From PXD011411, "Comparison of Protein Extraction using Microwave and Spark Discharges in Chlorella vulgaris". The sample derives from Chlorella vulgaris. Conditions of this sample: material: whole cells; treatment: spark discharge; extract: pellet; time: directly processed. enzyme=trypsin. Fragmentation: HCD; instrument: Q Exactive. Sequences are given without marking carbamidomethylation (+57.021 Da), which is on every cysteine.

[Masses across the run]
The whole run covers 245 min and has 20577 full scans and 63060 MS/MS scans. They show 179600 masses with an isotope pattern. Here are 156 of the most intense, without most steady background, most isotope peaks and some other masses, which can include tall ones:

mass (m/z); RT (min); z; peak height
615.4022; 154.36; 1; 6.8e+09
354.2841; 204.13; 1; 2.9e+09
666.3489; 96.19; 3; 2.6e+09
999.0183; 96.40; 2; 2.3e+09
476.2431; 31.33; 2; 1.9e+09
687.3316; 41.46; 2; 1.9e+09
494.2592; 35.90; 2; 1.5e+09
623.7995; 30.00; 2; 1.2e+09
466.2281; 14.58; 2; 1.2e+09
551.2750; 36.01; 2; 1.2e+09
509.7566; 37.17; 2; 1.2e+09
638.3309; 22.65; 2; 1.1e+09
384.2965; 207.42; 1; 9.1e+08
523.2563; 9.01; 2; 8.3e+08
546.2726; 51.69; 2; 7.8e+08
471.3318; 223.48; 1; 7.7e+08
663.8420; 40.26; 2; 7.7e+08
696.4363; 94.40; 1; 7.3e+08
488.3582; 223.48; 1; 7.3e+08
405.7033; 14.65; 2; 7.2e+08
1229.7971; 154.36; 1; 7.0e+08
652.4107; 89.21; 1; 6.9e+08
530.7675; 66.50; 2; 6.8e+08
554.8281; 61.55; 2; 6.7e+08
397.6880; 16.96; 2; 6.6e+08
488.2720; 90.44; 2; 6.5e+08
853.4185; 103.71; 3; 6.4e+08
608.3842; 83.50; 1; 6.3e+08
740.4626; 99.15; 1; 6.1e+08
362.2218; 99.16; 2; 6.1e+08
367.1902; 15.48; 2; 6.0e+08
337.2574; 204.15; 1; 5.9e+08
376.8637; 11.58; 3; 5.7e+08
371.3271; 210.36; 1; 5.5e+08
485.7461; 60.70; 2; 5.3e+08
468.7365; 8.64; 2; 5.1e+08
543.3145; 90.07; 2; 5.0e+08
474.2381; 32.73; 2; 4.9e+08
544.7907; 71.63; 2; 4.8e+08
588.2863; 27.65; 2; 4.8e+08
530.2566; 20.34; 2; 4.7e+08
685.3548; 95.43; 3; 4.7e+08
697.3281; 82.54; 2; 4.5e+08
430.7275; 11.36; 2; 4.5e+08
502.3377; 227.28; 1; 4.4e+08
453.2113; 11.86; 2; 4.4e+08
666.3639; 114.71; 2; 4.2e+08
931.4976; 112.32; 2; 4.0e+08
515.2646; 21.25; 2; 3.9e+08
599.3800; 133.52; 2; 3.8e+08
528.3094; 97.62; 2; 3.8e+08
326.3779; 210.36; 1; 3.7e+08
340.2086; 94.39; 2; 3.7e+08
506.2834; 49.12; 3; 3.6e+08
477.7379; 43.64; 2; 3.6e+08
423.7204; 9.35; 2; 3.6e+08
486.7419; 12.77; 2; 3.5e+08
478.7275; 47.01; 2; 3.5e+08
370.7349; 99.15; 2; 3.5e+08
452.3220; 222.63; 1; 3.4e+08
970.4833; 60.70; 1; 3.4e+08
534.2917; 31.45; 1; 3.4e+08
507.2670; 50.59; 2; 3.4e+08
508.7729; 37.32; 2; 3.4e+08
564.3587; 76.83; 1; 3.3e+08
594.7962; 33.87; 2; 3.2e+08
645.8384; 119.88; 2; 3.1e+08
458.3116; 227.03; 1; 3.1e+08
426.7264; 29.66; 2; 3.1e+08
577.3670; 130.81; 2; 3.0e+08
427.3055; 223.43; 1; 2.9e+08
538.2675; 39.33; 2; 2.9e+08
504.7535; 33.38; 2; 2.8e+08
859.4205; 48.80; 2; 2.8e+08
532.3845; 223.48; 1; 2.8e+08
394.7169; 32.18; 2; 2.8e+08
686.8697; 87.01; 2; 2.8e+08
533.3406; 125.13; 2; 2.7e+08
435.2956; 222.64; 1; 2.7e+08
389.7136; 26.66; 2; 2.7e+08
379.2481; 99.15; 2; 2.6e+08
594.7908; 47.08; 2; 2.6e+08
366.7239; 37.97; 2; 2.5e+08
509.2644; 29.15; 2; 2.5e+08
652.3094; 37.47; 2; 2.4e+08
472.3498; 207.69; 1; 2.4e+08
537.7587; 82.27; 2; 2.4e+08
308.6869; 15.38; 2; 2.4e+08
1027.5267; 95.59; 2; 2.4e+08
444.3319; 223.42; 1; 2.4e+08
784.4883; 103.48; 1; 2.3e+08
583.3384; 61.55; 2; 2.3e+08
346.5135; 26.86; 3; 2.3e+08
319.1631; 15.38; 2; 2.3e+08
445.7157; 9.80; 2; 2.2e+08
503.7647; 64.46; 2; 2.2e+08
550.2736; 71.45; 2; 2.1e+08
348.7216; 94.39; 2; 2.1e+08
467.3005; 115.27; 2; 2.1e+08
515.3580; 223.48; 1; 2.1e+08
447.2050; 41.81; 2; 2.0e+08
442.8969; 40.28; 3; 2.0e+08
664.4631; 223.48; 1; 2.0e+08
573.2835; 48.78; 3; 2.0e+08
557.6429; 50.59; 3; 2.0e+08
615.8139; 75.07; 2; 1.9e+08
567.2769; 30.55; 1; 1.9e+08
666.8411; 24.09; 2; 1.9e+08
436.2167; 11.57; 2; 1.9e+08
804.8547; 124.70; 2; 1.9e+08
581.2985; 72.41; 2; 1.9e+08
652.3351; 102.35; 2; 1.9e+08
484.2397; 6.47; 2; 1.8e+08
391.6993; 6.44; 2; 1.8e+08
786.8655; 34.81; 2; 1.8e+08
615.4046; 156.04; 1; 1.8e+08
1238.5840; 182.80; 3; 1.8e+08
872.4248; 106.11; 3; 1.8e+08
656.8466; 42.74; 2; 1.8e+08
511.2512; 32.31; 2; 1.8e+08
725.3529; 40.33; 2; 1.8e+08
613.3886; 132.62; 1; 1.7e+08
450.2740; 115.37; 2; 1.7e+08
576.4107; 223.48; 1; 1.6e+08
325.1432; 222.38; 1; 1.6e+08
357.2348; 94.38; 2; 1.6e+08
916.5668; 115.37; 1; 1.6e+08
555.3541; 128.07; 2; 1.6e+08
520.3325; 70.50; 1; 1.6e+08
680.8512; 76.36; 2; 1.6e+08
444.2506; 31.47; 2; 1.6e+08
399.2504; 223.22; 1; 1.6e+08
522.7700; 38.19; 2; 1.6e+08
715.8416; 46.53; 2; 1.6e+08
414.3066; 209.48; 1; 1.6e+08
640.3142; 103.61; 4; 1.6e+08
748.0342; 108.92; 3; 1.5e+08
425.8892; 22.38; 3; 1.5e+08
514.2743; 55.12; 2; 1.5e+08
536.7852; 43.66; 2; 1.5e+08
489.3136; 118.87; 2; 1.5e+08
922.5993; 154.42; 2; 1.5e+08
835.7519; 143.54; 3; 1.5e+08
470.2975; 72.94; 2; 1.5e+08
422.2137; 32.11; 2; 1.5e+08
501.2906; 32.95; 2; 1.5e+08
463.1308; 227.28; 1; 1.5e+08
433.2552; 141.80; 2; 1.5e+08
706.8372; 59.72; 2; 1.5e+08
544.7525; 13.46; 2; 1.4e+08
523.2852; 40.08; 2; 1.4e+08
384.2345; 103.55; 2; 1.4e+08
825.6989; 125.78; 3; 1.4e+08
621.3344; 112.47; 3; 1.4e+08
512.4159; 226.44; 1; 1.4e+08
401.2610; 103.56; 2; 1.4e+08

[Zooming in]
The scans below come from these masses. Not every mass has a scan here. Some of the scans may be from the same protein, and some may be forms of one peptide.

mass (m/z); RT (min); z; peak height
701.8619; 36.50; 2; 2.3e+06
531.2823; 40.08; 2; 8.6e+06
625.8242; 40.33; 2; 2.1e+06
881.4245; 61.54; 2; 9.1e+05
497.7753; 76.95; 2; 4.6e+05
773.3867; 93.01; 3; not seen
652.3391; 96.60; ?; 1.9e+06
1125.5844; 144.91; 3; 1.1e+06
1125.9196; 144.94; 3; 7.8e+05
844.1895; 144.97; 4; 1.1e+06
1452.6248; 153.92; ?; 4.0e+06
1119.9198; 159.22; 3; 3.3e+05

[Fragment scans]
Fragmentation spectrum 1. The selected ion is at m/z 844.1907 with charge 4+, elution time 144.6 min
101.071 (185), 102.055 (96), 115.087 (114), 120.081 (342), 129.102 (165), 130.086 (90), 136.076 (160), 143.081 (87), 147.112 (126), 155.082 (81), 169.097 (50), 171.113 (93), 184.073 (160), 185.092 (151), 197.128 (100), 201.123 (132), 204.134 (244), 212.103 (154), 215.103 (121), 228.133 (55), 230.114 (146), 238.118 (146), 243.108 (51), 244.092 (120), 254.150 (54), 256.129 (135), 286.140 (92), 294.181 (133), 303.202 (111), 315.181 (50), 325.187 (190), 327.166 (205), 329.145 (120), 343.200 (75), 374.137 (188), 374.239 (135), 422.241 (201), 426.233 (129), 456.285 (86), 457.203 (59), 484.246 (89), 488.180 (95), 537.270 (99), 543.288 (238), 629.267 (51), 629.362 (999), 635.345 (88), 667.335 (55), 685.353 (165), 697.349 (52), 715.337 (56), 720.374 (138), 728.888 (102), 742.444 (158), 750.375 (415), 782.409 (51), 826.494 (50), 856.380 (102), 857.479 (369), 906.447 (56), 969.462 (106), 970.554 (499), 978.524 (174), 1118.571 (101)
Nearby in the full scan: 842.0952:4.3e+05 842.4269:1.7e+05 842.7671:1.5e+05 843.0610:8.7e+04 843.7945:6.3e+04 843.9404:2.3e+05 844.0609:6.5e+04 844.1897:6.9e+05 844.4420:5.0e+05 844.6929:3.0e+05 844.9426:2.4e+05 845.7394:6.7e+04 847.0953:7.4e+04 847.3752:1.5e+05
Proposed peptide: AASLLNDPPVQGGVDPTGLGGPM(+15.99)EILDIPSAAVGK picked at isotope +1 (prob. 85%)
Fragment matches:
mz,ion
101.071,imm(Q)
102.055,imm(E)
115.087,a2
129.102,y1-H2O
130.086,y1-NH3
143.081,b2
147.112,y1
155.082,internal GP
171.113,internal GL
185.092,internal PS
197.128,internal PV
201.123,internal SL
204.134,y2
212.103,b3-H2O
215.103,internal VD
228.133,internal LN
230.114,b3
238.118,internal PTG-H2O
243.108,internal QGG
256.129,internal PTG
294.181,internal PPV
303.202,y3
315.181,y7 2+
325.187,b4-H2O
327.166,internal PSAA
329.145,internal GGVD
343.200,b4
374.137,internal PM(+15.99)E
374.239,y4
422.241,internal PPVQ
426.233,internal PTGLG
456.285,b5
629.362,y7
667.335,b7-H2O
685.353,b7
715.337,internal PM(+15.99)EILD
720.374,y14-NH3 2+
728.888,y14 2+
742.444,y8
782.409,b8
857.479,y9
970.554,y10
978.524,b10

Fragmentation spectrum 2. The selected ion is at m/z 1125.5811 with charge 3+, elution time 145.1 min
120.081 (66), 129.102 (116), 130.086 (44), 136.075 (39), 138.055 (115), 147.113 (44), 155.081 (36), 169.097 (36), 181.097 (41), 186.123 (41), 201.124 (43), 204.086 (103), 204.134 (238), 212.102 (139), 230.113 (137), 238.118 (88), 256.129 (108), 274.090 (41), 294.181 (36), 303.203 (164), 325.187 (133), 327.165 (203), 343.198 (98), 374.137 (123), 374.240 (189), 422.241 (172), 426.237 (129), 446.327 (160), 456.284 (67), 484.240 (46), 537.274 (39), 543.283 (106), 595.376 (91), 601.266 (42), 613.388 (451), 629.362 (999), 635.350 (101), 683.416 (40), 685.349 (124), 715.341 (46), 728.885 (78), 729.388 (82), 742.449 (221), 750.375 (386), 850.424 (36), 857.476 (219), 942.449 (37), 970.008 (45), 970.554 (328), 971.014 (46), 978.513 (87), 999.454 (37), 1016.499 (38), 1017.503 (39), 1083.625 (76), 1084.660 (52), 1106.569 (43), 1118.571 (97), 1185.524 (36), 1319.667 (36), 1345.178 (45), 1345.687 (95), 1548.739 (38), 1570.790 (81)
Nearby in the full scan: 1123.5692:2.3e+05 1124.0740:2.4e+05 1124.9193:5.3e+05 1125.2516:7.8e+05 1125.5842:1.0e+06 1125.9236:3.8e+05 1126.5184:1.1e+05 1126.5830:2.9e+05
Proposed peptide: AASLLNDPPVQGGVDPTGLGGPM(+15.99)EILDIPSAAVGK picked at isotope +2 (prob. 85%); else AASLLNDPPVQ(+0.98)GGVDPTGLGGPM(+15.99)EILDIPSAAVGK picked at isotope +1 (prob. 10%)
Either deamidation, or the instrument picked a heavier isotope.
Fragment matches under the best match:
mz,ion
129.102,y1-H2O
130.086,y1-NH3
147.113,y1
155.081,internal GP
186.123,y2-H2O
201.124,internal SL
204.134,y2
212.102,b3-H2O
230.113,b3
238.118,internal PTG-H2O
256.129,internal PTG
294.181,internal PPV
303.203,y3
325.187,b4-H2O
327.165,internal PSAA
343.198,b4
374.137,internal PM(+15.99)E
374.240,y4
422.241,internal PPVQ
426.237,internal PTGLG
456.284,b5
629.362,y7
685.349,b7
728.885,y14 2+
729.388,y14 2+ M+1
742.449,y8
857.476,y9
970.008,y20 2+
970.554,y10
978.513,b10
1083.625,y11
1106.569,b11
1570.790,y16

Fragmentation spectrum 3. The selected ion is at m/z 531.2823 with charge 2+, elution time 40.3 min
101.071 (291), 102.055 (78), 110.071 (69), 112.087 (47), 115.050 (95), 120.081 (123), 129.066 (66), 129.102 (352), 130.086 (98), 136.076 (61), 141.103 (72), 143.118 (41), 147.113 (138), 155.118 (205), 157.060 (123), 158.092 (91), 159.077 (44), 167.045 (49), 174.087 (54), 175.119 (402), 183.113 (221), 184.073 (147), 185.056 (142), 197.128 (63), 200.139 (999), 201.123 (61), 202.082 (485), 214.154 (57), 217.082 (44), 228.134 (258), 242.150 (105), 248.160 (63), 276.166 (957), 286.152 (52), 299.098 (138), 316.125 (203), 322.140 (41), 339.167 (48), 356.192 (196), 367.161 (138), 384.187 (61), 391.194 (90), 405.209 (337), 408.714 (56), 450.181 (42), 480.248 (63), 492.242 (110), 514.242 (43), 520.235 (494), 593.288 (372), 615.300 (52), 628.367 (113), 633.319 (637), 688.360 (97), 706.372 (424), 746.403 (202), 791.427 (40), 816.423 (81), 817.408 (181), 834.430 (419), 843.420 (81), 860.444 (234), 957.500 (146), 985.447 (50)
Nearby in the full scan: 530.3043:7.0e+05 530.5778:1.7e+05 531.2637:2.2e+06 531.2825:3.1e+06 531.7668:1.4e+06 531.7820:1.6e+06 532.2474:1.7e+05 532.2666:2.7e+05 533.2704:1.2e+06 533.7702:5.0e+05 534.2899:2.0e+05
Proposed peptide: NLQLTTDTR (prob. 99%)
Fragment matches:
mz,ion
101.071,imm(Q)
112.087,imm(R-NH3)
158.092,y1-NH3
175.119,y1
200.139,a2
214.154,internal LQ-CO
217.082,internal TD
228.134,b2
242.150,internal LQ
276.166,y2
339.167,b3-NH3
356.192,b3
391.194,y3
408.714,y7-H2O 2+
492.242,y4
593.288,y5
688.360,y6-H2O
706.372,y6
816.423,y7-H2O
817.408,y7-NH3
834.430,y7
Another precursor seems to contribute: SNNLLDTER (2+), giving b2 202.082, b3 316.125, y3 405.209, y4 520.235, y5 633.319, y6 746.403, y7 860.444

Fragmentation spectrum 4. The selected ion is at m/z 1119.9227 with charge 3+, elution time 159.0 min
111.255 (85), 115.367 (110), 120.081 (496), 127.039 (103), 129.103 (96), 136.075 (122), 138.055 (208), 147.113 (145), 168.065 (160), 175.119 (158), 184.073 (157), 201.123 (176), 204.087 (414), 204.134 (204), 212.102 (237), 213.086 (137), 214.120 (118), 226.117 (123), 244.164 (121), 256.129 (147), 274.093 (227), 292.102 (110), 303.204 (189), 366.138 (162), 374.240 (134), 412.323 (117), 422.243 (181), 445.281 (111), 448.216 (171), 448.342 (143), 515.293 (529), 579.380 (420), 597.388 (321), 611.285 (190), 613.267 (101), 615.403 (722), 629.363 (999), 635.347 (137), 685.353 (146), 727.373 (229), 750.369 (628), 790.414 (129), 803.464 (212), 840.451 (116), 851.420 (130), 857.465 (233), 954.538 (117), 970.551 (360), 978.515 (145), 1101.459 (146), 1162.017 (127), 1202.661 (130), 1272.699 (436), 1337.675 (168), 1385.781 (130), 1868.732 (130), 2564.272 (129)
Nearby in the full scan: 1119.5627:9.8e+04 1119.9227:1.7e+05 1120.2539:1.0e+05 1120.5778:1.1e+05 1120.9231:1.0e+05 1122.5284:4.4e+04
Proposed peptide: AASLLNDPPVQGGVDPTGLGGPMEILDIPSAAVGK picked at isotope +1 (prob. 90%)
Fragment matches:
mz,ion
129.103,y1-H2O
147.113,y1
204.134,y2
212.102,b3-H2O
214.120,internal GGV
256.129,internal PTG
303.204,y3
374.240,y4
422.243,internal PPVQ
445.281,y5
629.363,y7
685.353,b7
840.451,y9-NH3
857.465,y9
970.551,y10
978.515,b10

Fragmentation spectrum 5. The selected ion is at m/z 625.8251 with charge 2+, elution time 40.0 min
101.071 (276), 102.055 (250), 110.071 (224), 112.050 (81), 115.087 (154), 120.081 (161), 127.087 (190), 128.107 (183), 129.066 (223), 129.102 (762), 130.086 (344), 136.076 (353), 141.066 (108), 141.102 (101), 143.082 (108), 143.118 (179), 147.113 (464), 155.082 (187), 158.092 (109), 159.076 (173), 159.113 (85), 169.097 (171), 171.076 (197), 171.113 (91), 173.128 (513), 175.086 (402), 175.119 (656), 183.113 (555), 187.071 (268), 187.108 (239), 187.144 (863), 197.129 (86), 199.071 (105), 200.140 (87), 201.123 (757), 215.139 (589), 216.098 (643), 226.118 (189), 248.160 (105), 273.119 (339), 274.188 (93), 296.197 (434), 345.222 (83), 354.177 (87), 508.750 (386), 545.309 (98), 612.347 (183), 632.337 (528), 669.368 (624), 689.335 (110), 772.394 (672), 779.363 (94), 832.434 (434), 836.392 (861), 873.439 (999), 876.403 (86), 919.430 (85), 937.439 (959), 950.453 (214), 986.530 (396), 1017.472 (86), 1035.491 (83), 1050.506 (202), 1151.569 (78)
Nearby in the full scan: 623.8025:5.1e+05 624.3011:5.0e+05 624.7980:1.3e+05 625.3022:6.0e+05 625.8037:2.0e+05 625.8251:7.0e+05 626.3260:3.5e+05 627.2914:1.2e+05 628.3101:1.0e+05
Proposed peptide: VTITGM(+15.99)SAEAVR (prob. 99%)
Fragment matches:
mz,ion
102.055,imm(E)
158.092,y1-NH3
173.128,a2
175.119,y1
183.113,b2-H2O
201.123,b2
274.188,y2
296.197,b3-H2O
345.222,y3
545.309,y5
632.337,y6
772.394,y8-CH4SO
779.363,y7
836.392,y8
873.439,y9-CH4SO
919.430,y9-H2O
937.439,y9
986.530,y10-CH4SO
1151.569,y11

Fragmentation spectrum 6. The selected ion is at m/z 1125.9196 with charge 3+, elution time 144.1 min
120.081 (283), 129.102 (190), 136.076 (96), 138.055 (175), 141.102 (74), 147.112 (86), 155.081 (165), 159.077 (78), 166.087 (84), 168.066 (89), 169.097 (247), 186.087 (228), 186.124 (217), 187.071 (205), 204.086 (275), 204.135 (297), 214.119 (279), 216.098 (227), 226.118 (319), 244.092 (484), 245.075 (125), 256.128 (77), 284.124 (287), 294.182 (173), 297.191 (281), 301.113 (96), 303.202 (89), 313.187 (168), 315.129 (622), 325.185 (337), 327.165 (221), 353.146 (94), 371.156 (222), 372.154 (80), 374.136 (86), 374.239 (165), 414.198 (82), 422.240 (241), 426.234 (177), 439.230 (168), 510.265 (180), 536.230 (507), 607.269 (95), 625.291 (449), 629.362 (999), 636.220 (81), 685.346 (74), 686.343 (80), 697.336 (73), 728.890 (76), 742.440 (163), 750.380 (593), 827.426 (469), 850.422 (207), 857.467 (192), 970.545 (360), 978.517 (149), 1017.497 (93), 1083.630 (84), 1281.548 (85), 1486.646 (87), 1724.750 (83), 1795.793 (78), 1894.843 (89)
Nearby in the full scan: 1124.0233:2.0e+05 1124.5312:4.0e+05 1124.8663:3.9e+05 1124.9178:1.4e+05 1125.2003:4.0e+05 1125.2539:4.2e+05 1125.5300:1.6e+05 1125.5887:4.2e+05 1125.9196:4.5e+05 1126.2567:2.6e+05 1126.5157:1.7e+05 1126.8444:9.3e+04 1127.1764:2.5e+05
Proposed peptide: AASLLNDPPVQGGVDPTGLGGPM(+15.99)EILDIPSAAVGK picked at isotope +3 (prob. 90%)
Fragment matches:
mz,ion
129.102,y1-H2O
147.112,y1
186.124,y2-H2O
204.135,y2
214.119,internal GGV
256.128,internal PTG
294.182,internal PPV
303.202,y3
325.185,b4-H2O
327.165,internal PSAA
371.156,internal DPTG
374.136,internal PM(+15.99)E
374.239,y4
422.240,internal PPVQ
426.234,internal PTGLG
439.230,internal PVQGG
629.362,y7
685.346,b7
728.890,y14 2+
742.440,y8
857.467,y9
970.545,y10
978.517,b10
1083.630,y11

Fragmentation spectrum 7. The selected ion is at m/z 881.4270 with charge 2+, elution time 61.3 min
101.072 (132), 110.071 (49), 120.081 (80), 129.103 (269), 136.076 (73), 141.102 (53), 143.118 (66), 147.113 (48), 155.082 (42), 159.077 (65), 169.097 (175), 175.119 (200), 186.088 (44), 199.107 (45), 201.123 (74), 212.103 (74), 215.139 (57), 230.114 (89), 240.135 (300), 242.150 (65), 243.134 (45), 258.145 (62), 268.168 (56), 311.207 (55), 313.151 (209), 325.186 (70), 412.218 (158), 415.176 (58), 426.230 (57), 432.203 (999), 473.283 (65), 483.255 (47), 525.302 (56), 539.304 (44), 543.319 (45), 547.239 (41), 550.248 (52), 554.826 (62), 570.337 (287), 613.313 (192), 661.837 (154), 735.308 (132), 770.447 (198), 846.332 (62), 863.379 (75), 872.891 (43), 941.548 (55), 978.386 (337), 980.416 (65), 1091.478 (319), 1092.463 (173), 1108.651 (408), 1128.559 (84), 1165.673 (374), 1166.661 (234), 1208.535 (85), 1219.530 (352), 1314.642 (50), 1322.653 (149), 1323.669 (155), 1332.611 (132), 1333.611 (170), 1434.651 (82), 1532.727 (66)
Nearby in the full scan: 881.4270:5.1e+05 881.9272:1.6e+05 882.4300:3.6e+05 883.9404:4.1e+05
Proposed peptide: VTGATIQIDQSTDPCR (prob. 99%)
Fragment matches:
mz,ion
101.072,imm(Q)
175.119,y1
201.123,b2
212.103,internal TGA-H2O
230.114,internal TGA
240.135,b3-H2O
258.145,b3
412.218,b5-H2O
415.176,y3-NH3
432.203,y3
525.302,b6-H2O
543.319,b6
547.239,y4
735.308,y6
846.332,y7-NH3
863.379,y7
978.386,y8
1091.478,y9
1219.530,y10
1332.611,y11
1333.611,y11 M+1

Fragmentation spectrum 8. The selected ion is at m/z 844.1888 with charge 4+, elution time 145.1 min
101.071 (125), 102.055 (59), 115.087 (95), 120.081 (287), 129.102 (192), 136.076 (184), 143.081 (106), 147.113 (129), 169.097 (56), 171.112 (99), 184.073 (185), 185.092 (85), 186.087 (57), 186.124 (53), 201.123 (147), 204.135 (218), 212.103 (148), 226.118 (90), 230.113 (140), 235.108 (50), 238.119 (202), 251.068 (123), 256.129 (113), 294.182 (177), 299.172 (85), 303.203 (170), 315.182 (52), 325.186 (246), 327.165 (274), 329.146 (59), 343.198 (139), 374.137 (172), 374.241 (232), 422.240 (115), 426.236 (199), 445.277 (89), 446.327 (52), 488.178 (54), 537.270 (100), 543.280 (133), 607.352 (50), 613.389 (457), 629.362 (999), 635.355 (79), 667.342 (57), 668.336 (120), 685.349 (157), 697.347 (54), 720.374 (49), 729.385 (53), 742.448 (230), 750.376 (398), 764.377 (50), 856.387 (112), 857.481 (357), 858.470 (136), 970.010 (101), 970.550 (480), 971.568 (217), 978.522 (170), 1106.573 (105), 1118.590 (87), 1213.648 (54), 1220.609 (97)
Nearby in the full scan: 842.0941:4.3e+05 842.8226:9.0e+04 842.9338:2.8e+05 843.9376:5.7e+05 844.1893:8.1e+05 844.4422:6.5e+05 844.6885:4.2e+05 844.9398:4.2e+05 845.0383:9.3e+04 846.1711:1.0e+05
Proposed peptide: AASLLNDPPVQGGVDPTGLGGPM(+15.99)EILDIPSAAVGK picked at isotope +1 (prob. 95%)
Fragment matches:
mz,ion
101.071,imm(Q)
102.055,imm(E)
115.087,a2
129.102,y1-H2O
143.081,b2
147.113,y1
171.112,internal GL
185.092,internal PS
186.087,internal QG
186.124,y2-H2O
201.123,internal SL
204.135,y2
212.103,b3-H2O
230.113,b3
238.119,internal PTG-H2O
256.129,internal PTG
294.182,internal PPV
299.172,internal AAVG
303.203,y3
315.182,y7 2+
325.186,b4-H2O
327.165,internal PSAA
329.146,internal GGVD
343.198,b4
374.137,internal PM(+15.99)E
374.241,y4
422.240,internal PPVQ
426.236,internal PTGLG
445.277,y5
629.362,y7
667.342,b7-H2O
668.336,b7-NH3
685.349,b7
720.374,y14-NH3 2+
742.448,y8
857.481,y9
970.010,y20 2+
970.550,y10
978.522,b10
1106.573,b11
1220.609,b13

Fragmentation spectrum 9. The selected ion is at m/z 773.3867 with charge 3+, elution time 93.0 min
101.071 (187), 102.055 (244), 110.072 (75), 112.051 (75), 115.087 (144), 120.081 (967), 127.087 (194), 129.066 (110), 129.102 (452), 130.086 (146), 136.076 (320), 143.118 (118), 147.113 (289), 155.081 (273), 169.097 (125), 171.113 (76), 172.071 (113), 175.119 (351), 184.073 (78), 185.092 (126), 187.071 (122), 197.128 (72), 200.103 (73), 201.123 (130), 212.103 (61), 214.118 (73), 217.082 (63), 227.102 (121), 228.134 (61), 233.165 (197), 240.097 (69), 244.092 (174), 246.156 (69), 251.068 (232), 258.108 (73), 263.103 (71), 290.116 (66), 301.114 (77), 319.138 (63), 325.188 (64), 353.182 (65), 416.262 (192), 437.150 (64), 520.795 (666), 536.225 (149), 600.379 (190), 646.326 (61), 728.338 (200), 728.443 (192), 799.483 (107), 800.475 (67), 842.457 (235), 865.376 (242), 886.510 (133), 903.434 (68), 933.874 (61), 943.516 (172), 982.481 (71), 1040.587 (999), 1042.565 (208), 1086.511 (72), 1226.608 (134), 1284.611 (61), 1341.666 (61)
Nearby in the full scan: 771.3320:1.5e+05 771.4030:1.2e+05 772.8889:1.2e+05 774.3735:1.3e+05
Proposed peptide: AAM(+15.99)M(+15.99)VSELINGEPGSAQAIIQR (prob. 99%)
Fragment matches:
mz,ion
101.071,imm(Q)
102.055,imm(E)
115.087,a2
175.119,y1
290.116,b3
301.114,internal NGE
416.262,y3
437.150,b4
520.795,y10 2+
536.225,b5
600.379,y5
728.443,y6
799.483,y7
865.376,b8
886.510,y8
1040.587,y10

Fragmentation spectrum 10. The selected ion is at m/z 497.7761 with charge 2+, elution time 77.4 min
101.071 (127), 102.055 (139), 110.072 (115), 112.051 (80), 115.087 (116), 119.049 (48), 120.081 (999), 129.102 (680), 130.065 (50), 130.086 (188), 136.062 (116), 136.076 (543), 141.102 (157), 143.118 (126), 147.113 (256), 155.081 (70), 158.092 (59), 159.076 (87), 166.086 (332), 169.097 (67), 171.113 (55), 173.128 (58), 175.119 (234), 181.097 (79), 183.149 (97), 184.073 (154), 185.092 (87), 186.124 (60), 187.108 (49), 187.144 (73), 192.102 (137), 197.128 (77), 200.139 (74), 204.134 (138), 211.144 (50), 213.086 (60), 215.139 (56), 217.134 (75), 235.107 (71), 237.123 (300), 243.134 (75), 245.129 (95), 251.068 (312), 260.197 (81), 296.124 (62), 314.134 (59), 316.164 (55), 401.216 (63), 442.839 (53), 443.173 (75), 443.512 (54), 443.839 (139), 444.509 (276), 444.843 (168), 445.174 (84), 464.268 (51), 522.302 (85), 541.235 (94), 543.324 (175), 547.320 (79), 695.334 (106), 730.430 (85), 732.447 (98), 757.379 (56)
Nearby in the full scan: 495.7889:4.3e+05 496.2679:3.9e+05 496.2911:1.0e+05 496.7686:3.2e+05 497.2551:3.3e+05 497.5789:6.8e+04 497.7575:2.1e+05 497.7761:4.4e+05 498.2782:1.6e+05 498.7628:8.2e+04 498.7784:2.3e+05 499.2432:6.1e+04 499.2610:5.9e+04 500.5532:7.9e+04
Proposed peptide: YTLEVELK (prob. 55%)
Fragment matches:
mz,ion
102.055,imm(E)
129.102,y1-H2O
130.086,y1-NH3
136.076,imm(Y)
147.113,y1
237.123,a2
260.197,y2
730.430,y6

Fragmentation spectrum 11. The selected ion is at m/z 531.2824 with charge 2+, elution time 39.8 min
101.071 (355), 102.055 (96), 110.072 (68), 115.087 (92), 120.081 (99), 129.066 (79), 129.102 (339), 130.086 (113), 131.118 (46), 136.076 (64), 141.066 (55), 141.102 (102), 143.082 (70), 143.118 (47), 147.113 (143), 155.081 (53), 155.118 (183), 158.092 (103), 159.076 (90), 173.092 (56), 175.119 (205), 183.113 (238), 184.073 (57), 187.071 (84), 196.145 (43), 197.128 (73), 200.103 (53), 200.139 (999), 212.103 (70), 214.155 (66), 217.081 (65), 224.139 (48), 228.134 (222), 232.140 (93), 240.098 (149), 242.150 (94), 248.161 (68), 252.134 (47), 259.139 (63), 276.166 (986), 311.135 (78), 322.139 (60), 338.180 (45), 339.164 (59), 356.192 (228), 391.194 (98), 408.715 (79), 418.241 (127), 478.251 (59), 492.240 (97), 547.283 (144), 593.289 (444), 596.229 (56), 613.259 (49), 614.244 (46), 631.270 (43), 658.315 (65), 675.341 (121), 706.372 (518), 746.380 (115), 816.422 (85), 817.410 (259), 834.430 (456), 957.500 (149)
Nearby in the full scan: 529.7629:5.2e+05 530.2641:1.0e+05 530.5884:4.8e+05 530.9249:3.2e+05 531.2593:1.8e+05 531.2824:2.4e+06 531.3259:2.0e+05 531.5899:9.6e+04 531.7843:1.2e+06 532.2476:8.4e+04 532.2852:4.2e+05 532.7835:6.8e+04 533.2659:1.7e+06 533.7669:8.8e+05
The same precursor as scan 3. The peaks in common include that scan's b3, y1, y2, y3, y4, y5, y6 and y7.
Proposed peptide: NLQLTTDTR (prob. 99%)
Fragment matches:
mz,ion
101.071,imm(Q)
158.092,y1-NH3
175.119,y1
200.139,a2
214.155,internal LQ-CO
217.081,internal TD
228.134,b2
242.150,internal LQ
259.139,y2-NH3
276.166,y2
338.180,b3-H2O
339.164,b3-NH3
356.192,b3
391.194,y3
408.715,y7-H2O 2+
492.240,y4
593.289,y5
706.372,y6
816.422,y7-H2O
817.410,y7-NH3
834.430,y7

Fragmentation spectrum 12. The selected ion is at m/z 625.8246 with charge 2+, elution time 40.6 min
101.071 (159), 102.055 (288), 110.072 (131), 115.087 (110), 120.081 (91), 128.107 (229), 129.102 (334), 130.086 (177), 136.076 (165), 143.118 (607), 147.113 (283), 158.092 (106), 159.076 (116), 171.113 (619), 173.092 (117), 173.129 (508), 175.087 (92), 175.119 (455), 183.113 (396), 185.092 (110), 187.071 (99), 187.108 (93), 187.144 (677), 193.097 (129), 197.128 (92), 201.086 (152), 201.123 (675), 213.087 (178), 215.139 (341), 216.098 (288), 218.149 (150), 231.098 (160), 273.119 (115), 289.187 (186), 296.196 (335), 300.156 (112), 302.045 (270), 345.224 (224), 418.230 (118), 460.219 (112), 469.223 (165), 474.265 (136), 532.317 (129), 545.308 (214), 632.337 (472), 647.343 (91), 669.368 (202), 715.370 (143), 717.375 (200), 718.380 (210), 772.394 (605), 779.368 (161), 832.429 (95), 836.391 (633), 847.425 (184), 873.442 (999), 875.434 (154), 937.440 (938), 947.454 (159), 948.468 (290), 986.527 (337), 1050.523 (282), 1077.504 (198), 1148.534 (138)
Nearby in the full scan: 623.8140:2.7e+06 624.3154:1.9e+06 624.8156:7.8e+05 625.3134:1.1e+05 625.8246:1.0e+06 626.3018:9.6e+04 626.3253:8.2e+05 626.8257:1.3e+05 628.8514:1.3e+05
Same precursor as scan 5. The peaks in common include that scan's b2, y1, y3, y5, y6, y7, y8 and y9.
Proposed peptide: VTITGM(+15.99)SAEAVR (prob. 99%)
Fragment matches:
mz,ion
102.055,imm(E)
158.092,y1-NH3
173.129,a2
175.119,y1
183.113,b2-H2O
201.123,b2
296.196,b3-H2O
300.156,internal EAV
345.224,y3
460.219,y9-H2O 2+
469.223,y9 2+
474.265,y4
545.308,y5
632.337,y6
715.370,y7-CH4SO
772.394,y8-CH4SO
779.368,y7
836.391,y8
873.442,y9-CH4SO
937.440,y9
986.527,y10-CH4SO
1050.523,y10

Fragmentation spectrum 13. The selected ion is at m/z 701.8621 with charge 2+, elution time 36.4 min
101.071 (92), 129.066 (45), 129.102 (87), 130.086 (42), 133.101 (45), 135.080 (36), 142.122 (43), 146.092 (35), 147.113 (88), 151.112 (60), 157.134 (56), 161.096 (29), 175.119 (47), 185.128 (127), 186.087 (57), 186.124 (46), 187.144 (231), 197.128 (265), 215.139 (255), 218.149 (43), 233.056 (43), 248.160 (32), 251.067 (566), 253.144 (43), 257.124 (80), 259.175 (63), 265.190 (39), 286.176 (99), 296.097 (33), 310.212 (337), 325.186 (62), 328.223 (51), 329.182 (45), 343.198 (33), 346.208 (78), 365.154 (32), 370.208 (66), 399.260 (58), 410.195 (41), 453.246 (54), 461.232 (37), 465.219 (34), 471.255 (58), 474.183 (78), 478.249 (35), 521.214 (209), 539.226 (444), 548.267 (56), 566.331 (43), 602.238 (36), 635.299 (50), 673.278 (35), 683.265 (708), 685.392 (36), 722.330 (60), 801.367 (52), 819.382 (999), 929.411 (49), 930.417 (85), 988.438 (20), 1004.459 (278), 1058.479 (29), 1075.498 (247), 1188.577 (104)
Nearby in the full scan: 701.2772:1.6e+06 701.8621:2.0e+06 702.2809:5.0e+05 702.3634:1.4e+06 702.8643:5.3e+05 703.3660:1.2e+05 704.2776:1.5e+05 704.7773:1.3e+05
Proposed peptide: ITLAGQPSSSDQAK (prob. 99%)
Fragment matches:
mz,ion
101.071,imm(Q)
129.066,internal AG
129.102,y1-H2O
130.086,y1-NH3
147.113,y1
157.134,internal LA-CO
185.128,internal LA
186.087,internal GQ
187.144,a2
197.128,b2-H2O
215.139,b2
218.149,y2
257.124,internal AGQ
286.176,internal TLA
310.212,b3-H2O
328.223,b3
329.182,y3-NH3
343.198,internal TLAG
346.208,y3
370.208,internal LAGQ
399.260,b4
410.195,y8 2+
461.232,y4
465.219,y9-H2O 2+
474.183,internal PSSSD
548.267,y5
566.331,b6-H2O
602.238,internal PSSSDQ
635.299,y6
722.330,y7
801.367,y8-H2O
819.382,y8
930.417,y9-NH3
1004.459,y10
1058.479,y11-NH3
1075.498,y11
1188.577,y12

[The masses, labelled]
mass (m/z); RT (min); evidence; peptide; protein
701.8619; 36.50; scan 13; ITLAGQPSSSDQAK; WW domain-containing protein (A0A9D4TXT4)
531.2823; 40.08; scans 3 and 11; NLQLTTDTR; WW domain-containing protein (A0A9D4TXT4)
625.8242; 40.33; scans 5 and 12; VTITGM(+15.99)SAEAVR; WW domain-containing protein (A0A9D4TXT4)
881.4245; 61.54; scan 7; VTGATIQIDQSTDPCR; WW domain-containing protein (A0A9D4TXT4)
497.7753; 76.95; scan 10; YTLEVELK (uncertain); KOW domain-containing protein (A0A9D4TLR0), if the peptide is right
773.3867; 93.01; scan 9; AAM(+15.99)M(+15.99)VSELINGEPGSAQAIIQR; WW domain-containing protein (A0A9D4TXT4)
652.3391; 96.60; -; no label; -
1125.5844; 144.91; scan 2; AASLLNDPPVQGGVDPTGLGGPM(+15.99)EILDIPSAAVGK picked at isotope +2; WW domain-containing protein (A0A9D4TXT4)
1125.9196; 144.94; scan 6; AASLLNDPPVQGGVDPTGLGGPM(+15.99)EILDIPSAAVGK picked at isotope +3; WW domain-containing protein (A0A9D4TXT4)
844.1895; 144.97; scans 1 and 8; AASLLNDPPVQGGVDPTGLGGPM(+15.99)EILDIPSAAVGK picked at isotope +1; WW domain-containing protein (A0A9D4TXT4)
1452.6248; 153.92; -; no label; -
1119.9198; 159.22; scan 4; AASLLNDPPVQGGVDPTGLGGPMEILDIPSAAVGK picked at isotope +1; WW domain-containing protein (A0A9D4TXT4)

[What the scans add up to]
- Scans 1, 2, 3, 4, 5, 6, 7, 8, 9, 11, 12 and 13: 6 peptides of WW domain-containing protein (D9Q98_000225, A0A9D4TXT4). These scans cover residues 117-151, 162-170, 184-195, 269-290 and 327-356 of its 508 residues.